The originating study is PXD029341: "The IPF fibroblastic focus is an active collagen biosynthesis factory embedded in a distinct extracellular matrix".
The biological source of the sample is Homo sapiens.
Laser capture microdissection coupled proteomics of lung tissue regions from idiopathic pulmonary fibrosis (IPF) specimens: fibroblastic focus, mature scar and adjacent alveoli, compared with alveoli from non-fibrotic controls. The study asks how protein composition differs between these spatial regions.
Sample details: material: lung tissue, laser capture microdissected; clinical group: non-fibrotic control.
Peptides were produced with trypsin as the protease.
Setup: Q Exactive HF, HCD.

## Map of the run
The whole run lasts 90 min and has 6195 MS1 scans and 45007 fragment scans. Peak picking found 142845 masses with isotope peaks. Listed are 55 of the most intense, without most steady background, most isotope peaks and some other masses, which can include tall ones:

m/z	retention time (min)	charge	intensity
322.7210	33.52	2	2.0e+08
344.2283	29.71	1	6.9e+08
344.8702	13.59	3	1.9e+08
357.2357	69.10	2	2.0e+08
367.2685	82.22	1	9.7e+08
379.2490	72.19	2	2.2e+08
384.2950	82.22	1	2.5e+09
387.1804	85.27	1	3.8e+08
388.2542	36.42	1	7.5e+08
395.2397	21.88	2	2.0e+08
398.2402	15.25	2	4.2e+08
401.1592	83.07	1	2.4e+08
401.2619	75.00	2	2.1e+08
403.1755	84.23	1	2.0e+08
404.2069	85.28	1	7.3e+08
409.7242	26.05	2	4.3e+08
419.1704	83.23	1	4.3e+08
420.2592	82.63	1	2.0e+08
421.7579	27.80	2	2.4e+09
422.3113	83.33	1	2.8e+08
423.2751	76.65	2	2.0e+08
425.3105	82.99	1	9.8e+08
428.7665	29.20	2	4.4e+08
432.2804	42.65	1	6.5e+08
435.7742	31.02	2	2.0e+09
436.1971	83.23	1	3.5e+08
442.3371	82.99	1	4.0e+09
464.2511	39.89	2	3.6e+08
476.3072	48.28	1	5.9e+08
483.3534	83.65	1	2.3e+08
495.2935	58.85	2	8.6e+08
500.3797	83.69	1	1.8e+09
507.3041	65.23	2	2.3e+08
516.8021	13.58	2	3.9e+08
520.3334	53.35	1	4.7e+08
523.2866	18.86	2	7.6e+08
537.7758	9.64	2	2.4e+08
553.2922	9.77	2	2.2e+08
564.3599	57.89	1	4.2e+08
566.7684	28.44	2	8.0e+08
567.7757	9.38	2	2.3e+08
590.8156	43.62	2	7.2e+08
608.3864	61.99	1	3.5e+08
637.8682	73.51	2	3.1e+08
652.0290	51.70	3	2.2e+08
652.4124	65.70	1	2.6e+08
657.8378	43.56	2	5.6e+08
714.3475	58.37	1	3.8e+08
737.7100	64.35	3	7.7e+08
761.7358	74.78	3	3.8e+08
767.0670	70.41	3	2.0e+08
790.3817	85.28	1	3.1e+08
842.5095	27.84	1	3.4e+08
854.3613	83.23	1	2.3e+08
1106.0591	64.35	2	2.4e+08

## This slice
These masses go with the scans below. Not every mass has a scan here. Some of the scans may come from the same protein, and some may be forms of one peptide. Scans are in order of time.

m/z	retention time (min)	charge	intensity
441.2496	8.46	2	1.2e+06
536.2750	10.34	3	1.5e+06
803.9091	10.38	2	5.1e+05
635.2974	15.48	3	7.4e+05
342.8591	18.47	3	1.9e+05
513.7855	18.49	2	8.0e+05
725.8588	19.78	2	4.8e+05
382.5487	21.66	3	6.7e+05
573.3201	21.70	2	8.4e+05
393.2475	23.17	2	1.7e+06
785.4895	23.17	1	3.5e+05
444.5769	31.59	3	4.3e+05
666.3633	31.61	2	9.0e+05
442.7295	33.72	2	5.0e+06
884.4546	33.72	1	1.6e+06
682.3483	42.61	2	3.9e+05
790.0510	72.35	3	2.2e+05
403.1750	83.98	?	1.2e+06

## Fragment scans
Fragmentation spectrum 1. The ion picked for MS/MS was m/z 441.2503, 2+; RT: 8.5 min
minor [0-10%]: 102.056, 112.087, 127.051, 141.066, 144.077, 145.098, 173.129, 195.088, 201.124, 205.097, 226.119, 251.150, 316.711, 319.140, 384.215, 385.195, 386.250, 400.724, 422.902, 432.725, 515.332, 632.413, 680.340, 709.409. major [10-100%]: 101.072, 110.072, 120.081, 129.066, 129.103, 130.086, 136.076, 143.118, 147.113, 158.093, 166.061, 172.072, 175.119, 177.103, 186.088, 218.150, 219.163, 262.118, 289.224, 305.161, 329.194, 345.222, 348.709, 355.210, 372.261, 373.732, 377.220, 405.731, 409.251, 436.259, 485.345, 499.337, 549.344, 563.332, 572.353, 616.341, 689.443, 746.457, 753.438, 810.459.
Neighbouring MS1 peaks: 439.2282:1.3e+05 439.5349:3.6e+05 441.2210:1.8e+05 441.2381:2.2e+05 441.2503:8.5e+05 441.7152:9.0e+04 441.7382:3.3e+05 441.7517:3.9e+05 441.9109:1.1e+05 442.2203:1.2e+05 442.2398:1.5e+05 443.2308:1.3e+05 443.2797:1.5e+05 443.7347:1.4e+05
What it could be: {"AGGFLM(ox)K(me)K": "fairly confident, 90%"}
Explained peaks:
m/z 101.072: a2
m/z 120.081: Imm-F
m/z 129.066: b2
m/z 129.103: y1-H2O
m/z 130.086: y1-NH3
m/z 147.113: y1
m/z 158.093: a3
m/z 186.088: b3
m/z 262.118: int(GGF)
m/z 289.224: y2
m/z 316.711: y5-CH4SO++
m/z 345.222: y6-CH4SO++
m/z 348.709: y5++
m/z 372.261: y3-CH4SO
m/z 373.732: y7-CH4SO++
m/z 377.220: y6++
m/z 405.731: y7++
m/z 409.251: parent-CH4SO++
m/z 436.259: y3
m/z 485.345: y4-CH4SO
m/z 549.344: y4
m/z 632.413: y5-CH4SO
m/z 746.457: y7-CH4SO
m/z 753.438: y6
m/z 810.459: y7

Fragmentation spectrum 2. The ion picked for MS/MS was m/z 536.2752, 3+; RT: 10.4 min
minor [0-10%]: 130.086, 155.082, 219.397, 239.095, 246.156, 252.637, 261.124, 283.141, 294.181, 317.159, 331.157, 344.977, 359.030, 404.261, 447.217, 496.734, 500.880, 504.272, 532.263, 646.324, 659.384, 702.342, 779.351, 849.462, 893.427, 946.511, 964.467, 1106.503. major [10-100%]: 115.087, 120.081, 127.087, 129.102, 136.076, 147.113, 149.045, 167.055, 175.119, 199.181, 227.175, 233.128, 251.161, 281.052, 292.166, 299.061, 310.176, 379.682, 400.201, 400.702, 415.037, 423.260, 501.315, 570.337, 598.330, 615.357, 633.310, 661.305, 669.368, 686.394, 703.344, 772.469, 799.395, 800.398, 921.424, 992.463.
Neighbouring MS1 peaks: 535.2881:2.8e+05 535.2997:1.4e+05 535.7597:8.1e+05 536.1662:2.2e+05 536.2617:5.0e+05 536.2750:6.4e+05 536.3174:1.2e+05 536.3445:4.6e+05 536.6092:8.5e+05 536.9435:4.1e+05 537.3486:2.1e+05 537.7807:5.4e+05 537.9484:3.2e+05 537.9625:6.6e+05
What it could be: {"GGNRFEPYANPTKR": "confident, 99%"}
Explained peaks:
m/z 120.081: Imm-F
m/z 136.076: Imm-Y
m/z 175.119: y1
m/z 251.161: y4++
m/z 283.141: int(ANP)
m/z 331.157: b6++
m/z 379.682: b7++
m/z 404.261: y3
m/z 496.734: b9++
m/z 501.315: y4
m/z 532.263: b5
m/z 598.330: y5-NH3
m/z 615.357: y5
m/z 633.310: a6
m/z 661.305: b6
m/z 669.368: y6-NH3
m/z 686.394: y6
m/z 849.462: y7
m/z 893.427: a8
m/z 921.424: b8
m/z 946.511: y8
m/z 964.467: a9
m/z 992.463: b9
m/z 1106.503: b10

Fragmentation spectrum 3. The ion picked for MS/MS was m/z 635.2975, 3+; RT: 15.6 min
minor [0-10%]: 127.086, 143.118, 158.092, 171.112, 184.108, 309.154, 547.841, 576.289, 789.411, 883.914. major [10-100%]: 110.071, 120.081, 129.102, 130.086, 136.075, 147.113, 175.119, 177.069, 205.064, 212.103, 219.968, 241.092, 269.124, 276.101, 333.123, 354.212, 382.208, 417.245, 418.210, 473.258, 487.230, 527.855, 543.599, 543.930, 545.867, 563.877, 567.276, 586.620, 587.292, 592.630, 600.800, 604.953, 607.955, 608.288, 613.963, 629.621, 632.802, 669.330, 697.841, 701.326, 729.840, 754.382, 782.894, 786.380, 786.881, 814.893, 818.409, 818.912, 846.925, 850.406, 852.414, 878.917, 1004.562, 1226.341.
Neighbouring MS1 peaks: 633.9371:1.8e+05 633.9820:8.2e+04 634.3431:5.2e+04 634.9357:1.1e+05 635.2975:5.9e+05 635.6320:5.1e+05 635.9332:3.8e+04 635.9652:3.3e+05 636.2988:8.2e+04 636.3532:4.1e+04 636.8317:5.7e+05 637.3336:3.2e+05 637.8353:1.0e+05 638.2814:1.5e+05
What it could be: {"M(ox)GAGLGHGM(ox)DRVGSEIER": "confident, 99%"}
Explained peaks:
m/z 110.071: Imm-H
m/z 158.092: y1-NH3
m/z 175.119: y1
m/z 177.069: a2
m/z 205.064: b2
m/z 212.103: b3-CH4SO
m/z 269.124: b4-CH4SO
m/z 276.101: b3
m/z 333.123: b4
m/z 382.208: b5-CH4SO
m/z 417.245: y3
m/z 473.258: y8++
m/z 543.599: y15+++
m/z 543.930: y15+++ isotope
m/z 567.276: y16+++
m/z 576.289: b7-CH4SO
m/z 600.800: y11-CH4SO++
m/z 613.963: parent-CH4SO+++
m/z 629.621: parent-NH3+++
m/z 632.802: y11++
m/z 669.330: y12-CH4SO++
m/z 697.841: y13-CH4SO++
m/z 701.326: y12++
m/z 729.840: y13++
m/z 754.382: y14-CH4SO++
m/z 782.894: y15-CH4SO++
m/z 786.380: y14++
m/z 786.881: y14++ isotope
m/z 789.411: y7
m/z 814.893: y15++
m/z 818.409: y16-CH4SO++
m/z 818.912: y16-CH4SO++ isotope
m/z 846.925: y17-CH4SO++
m/z 850.406: y16++
m/z 878.917: y17++

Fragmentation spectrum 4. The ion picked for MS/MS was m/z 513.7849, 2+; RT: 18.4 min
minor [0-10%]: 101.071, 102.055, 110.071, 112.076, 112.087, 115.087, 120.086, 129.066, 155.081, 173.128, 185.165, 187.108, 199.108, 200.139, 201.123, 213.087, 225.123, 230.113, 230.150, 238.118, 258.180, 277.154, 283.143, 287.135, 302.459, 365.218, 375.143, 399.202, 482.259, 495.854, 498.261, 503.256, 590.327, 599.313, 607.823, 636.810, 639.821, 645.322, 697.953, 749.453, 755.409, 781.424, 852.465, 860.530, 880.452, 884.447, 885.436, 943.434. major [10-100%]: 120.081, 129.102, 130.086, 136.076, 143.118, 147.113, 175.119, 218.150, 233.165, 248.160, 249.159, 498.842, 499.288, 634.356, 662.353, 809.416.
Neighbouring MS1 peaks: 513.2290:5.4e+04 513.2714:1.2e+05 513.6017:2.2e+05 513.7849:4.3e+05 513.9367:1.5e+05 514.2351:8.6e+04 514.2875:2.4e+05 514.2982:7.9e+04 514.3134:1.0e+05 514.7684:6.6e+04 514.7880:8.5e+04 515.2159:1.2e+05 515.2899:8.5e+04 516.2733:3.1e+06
What it could be: {"K(me)ELNYFAK": "fairly confident, 90%"}
Explained peaks:
m/z 102.055: Imm-E
m/z 120.081: Imm-F
m/z 129.102: y1-H2O
m/z 130.086: y1-NH3
m/z 136.076: Imm-Y
m/z 147.113: y1
m/z 200.139: y2-H2O
m/z 201.123: y2-NH3
m/z 218.150: y2
m/z 365.218: y3
m/z 482.259: b4-NH3
m/z 499.288: b4
m/z 634.356: a5
m/z 645.322: b5-NH3
m/z 662.353: b5
m/z 755.409: y6
m/z 781.424: a6
m/z 809.416: b6
m/z 852.465: a7
m/z 880.452: b7
m/z 884.447: y7

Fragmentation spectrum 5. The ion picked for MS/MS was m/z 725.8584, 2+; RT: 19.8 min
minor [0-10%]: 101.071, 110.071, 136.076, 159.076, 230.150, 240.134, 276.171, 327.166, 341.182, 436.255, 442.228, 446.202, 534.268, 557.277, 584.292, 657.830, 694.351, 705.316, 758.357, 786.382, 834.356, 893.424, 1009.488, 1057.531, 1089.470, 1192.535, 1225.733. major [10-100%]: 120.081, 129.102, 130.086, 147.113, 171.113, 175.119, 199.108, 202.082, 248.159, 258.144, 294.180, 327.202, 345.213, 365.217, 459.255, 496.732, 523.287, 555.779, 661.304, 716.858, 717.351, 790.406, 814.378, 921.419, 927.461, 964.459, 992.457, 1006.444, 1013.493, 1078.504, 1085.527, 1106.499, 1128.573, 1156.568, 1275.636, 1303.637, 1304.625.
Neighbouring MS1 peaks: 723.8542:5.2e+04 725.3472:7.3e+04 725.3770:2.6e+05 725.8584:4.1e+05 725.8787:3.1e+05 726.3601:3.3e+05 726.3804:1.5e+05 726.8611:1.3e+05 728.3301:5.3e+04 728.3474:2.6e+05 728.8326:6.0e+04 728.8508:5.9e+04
Compared with scan 2, the neutral mass is about 156.10 Da lighter. Recurring here: scan 2's b6, b8, b9, b9++ and b10. Shifted by that mass: that scan's y3 to 248.159 (y2 here), y4 to 345.213 (y3 here), y5 to 459.255 (y4 here), y8 to 790.406 (y7 here).
What it could be: {"GGNRFEPYANPTK": "confident, 99%"}
Explained peaks:
m/z 120.081: Imm-F
m/z 129.102: y1-H2O
m/z 130.086: y1-NH3
m/z 136.076: Imm-Y
m/z 147.113: y1
m/z 171.113: int(PT-CO)
m/z 199.108: int(PT)
m/z 230.150: y2-H2O
m/z 248.159: y2
m/z 327.202: y3-H2O
m/z 345.213: y3
m/z 442.228: y4-NH3
m/z 446.202: int(PYAN)
m/z 459.255: y4
m/z 496.732: b9++
m/z 661.304: b6
m/z 758.357: b7
m/z 790.406: y7
m/z 893.424: a8
m/z 921.419: b8
m/z 964.459: a9
m/z 992.457: b9
m/z 1078.504: a10
m/z 1089.470: b10-NH3
m/z 1106.499: b10

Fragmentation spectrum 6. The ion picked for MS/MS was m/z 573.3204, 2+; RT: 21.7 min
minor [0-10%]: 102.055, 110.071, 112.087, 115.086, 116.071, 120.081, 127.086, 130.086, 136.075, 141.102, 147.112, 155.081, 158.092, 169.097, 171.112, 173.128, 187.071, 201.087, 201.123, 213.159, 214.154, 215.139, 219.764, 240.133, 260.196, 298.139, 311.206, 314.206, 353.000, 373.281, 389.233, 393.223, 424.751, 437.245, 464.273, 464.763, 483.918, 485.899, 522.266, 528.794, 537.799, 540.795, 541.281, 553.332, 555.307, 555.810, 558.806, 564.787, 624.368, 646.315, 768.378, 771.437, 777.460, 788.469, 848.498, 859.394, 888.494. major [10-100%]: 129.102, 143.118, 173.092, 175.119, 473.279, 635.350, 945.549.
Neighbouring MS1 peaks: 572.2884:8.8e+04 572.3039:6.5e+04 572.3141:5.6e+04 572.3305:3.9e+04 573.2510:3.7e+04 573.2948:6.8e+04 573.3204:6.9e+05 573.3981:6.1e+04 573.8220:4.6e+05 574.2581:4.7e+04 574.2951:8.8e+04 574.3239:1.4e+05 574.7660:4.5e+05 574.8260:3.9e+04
What it could be: {"AEPAK(me)IEAFR": "fairly confident, 90%"}
Explained peaks:
m/z 102.055: Imm-E
m/z 112.087: Imm-R-NH3
m/z 120.081: Imm-F
m/z 141.102: int(PA-CO)
m/z 158.092: y1-NH3
m/z 169.097: int(PA)
m/z 173.092: a2
m/z 175.119: y1
m/z 201.087: b2
m/z 214.154: int(AK(me))
m/z 298.139: b3
m/z 311.206: int(PAK(me))
m/z 389.233: y6++
m/z 393.223: y3
m/z 424.751: y7++
m/z 464.273: y8-H2O++
m/z 464.763: y8-NH3++
m/z 473.279: y8++
m/z 522.266: y4
m/z 528.794: y9-H2O++
m/z 537.799: y9++
m/z 553.332: int(PAK(me)IE)
m/z 624.368: b6
m/z 635.350: y5
m/z 777.460: y6
m/z 848.498: y7
m/z 945.549: y8

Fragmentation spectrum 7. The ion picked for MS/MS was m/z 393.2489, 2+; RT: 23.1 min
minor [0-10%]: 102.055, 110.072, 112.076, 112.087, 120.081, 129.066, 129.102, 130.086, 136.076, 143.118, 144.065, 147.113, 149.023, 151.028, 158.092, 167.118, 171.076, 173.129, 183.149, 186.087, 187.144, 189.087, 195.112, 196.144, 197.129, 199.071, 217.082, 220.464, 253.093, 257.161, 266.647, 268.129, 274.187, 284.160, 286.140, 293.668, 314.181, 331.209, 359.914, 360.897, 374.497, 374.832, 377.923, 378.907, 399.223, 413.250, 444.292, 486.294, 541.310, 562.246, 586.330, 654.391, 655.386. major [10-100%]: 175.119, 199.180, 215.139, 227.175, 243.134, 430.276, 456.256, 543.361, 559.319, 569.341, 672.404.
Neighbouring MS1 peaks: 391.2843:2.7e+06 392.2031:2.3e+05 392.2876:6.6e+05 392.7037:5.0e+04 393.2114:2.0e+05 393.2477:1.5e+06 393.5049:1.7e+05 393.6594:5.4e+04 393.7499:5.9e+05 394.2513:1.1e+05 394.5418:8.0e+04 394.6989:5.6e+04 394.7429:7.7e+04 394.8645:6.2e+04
What it could be: {"ILEVVGR": "fairly confident, 90%"}
Explained peaks:
m/z 102.055: Imm-E
m/z 112.087: Imm-R-NH3
m/z 158.092: y1-NH3
m/z 175.119: y1
m/z 199.180: a2
m/z 215.139: int(LE-CO)
m/z 227.175: b2
m/z 243.134: int(LE)
m/z 314.181: y3-NH3
m/z 331.209: y3
m/z 413.250: y4-NH3
m/z 430.276: y4
m/z 541.310: y5-H2O
m/z 559.319: y5
m/z 654.391: y6-H2O
m/z 672.404: y6

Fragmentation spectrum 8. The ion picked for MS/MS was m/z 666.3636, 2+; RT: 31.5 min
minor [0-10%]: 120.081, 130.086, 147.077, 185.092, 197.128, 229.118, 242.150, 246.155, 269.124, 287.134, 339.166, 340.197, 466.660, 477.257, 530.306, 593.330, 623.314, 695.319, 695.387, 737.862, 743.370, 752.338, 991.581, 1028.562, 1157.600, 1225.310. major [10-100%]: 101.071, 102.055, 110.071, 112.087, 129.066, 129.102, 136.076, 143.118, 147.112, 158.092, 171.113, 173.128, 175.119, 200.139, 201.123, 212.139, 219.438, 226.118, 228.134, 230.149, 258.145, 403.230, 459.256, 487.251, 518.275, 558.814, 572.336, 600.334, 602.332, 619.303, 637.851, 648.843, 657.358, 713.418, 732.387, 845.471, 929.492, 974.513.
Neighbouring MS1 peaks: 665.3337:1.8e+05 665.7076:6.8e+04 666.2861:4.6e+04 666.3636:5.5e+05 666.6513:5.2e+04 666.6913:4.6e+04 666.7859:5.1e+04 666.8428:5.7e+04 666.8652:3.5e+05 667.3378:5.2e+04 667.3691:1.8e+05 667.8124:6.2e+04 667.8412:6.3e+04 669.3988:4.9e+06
What it could be: {"GASK(me)EILSEVER": "fairly confident, 90%"}
Explained peaks:
m/z 101.071: a2
m/z 102.055: Imm-E
m/z 112.087: Imm-R-NH3
m/z 129.066: b2
m/z 158.092: y1-NH3
m/z 173.128: int(LS-CO)
m/z 175.119: y1
m/z 201.123: int(LS)
m/z 212.139: int(SK(me)-H2O)
m/z 229.118: int(EV)
m/z 230.149: int(SK(me))
m/z 287.134: y2-NH3
m/z 340.197: b4-H2O
m/z 403.230: y3
m/z 459.256: a5
m/z 487.251: b5
m/z 558.814: y9++
m/z 572.336: a6
m/z 593.330: y10-H2O++
m/z 600.334: b6
m/z 602.332: y10++
m/z 619.303: y5
m/z 637.851: y11++
m/z 657.358: parent-H2O++
m/z 713.418: b7
m/z 732.387: y6
m/z 845.471: y7
m/z 929.492: b9
m/z 974.513: y8
m/z 1028.562: b10
m/z 1157.600: b11

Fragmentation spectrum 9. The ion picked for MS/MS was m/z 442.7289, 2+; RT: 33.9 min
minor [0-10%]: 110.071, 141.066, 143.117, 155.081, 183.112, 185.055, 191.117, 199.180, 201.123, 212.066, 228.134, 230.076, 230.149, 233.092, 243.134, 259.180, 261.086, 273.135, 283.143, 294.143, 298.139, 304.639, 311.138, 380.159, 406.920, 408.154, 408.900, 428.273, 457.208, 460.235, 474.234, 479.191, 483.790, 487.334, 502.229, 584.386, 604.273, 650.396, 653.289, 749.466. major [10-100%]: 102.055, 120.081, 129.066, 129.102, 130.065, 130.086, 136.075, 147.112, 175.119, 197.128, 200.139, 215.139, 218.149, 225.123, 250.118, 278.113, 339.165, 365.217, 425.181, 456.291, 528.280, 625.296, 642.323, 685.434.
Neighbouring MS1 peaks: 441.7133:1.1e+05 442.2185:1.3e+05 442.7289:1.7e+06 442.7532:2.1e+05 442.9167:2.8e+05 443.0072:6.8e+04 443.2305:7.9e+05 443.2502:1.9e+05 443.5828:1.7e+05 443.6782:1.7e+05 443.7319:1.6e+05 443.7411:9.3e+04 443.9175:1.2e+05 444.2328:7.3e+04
Relative to scan 4, the neutral mass is about 142.11 Da lighter. The peaks in common include that scan's y1, y2 and y3.
What it could be: {"ELNYFAK": "confident, 99%"}
Explained peaks:
m/z 102.055: a1
m/z 120.081: Imm-F
m/z 129.102: y1-H2O
m/z 130.086: y1-NH3
m/z 136.075: Imm-Y
m/z 147.112: y1
m/z 200.139: y2-H2O
m/z 201.123: y2-NH3
m/z 215.139: a2
m/z 218.149: y2
m/z 225.123: b2-H2O
m/z 228.134: int(LN)
m/z 243.134: b2
m/z 250.118: int(NY-CO)
m/z 278.113: int(NY)
m/z 283.143: int(YF-CO)
m/z 311.138: int(YF)
m/z 339.165: b3-H2O
m/z 365.217: y3
m/z 425.181: int(NYF)
m/z 502.229: b4-H2O
m/z 528.280: y4
m/z 625.296: y5-NH3
m/z 642.323: y5

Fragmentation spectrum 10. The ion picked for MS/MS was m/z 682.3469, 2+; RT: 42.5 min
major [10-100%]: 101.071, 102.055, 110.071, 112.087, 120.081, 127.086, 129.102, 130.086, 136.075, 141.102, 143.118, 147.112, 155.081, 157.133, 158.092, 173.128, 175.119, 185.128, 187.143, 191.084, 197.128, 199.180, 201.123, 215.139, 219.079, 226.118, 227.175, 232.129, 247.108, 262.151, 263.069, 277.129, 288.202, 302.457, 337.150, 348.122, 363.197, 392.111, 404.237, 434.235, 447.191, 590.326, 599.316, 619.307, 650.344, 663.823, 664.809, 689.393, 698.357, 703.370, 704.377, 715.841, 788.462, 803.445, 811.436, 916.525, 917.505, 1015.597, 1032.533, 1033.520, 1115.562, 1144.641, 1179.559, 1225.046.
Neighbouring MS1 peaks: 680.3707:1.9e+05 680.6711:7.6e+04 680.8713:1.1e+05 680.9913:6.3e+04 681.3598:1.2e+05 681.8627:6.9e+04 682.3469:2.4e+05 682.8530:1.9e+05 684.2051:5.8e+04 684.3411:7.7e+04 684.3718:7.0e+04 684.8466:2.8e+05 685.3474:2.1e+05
What it could be: {"ALM(ox)DEVVK(fo)ATSR": "fairly confident, 90%"}
Explained peaks:
m/z 102.055: Imm-E
m/z 112.087: Imm-R-NH3
m/z 157.133: a2
m/z 158.092: y1-NH3
m/z 175.119: y1
m/z 185.128: b2
m/z 262.151: y2
m/z 363.197: y3
m/z 392.111: int(M(ox)DE)
m/z 434.235: y4
m/z 447.191: b4
m/z 590.326: y5
m/z 650.344: parent-CH4SO++
m/z 689.393: y6
m/z 788.462: y7
m/z 917.505: y8
m/z 1032.533: y9
m/z 1115.562: y10-CH4SO
m/z 1179.559: y10

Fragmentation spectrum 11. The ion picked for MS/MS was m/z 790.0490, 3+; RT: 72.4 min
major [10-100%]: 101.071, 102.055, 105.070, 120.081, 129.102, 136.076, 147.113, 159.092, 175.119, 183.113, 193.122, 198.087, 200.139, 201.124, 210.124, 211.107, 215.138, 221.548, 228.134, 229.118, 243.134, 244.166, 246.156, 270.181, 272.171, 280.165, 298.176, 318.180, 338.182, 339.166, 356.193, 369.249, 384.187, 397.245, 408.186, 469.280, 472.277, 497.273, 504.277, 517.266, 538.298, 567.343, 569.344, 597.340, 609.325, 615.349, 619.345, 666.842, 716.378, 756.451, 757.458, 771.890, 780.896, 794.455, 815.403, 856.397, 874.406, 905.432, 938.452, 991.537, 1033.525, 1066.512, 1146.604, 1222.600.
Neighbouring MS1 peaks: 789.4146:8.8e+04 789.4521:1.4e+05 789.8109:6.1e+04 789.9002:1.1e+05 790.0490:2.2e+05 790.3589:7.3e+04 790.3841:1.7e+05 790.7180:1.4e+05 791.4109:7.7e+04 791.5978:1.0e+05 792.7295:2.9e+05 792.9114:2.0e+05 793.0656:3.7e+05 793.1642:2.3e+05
What it could be: {"M(ox)GANNLERMGLERMGANSLER as its M+3 isotope": "tentative, 45%", "MGANNLERM(ox)GLERMGANSLER as its M+3 isotope": "doubtful, 20%"}
Localization is not certain.
Explained peaks under the best match:
m/z 102.055: Imm-E
m/z 175.119: y1
m/z 504.277: y4
m/z 517.266: y9++
m/z 666.842: y12++
m/z 874.406: b16++
m/z 1033.525: y9

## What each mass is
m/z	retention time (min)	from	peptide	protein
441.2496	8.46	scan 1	AGGFLM(ox)K(me)K	PGK1
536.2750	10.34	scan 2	GGNRFEPYANPTKR	HNRNPM
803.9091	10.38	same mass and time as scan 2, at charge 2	GGNRFEPYANPTKR	HNRNPM
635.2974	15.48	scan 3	M(ox)GAGLGHGM(ox)DRVGSEIER	HNRNPM
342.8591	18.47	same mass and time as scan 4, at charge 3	K(me)ELNYFAK	PGK1
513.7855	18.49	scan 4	K(me)ELNYFAK	PGK1
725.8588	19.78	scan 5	GGNRFEPYANPTK	HNRNPM
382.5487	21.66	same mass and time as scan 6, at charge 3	AEPAK(me)IEAFR	PGK1
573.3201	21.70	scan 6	AEPAK(me)IEAFR	PGK1
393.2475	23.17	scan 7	ILEVVGR	-
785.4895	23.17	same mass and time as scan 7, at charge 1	ILEVVGR	-
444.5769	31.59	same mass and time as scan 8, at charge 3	GASK(me)EILSEVER	CCT3
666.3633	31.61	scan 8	GASK(me)EILSEVER	CCT3
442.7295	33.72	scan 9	ELNYFAK	PGK1
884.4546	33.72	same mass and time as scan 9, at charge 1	ELNYFAK	PGK1
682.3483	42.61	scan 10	ALM(ox)DEVVK(fo)ATSR	PGK1
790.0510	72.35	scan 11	M(ox)GANNLERMGLERMGANSLER as its M+3 isotope (only a guess)	HNRNPM, if the peptide is right
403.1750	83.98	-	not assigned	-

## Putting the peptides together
- Scans 1, 4, 6, 9 and 10: 5 peptides of Phosphoglycerate kinase 1 (PGK1, P00558). These scans cover residues 142-151, 185-199 and 354-365 of its 417 residues.
- Scans 2, 3 and 5: 3 peptides of Heterogeneous nuclear ribonucleoprotein M (HNRNPM, P52272). These scans cover residues 57-70 and 419-436 of its 730 residues. Scan 11 may belong here too.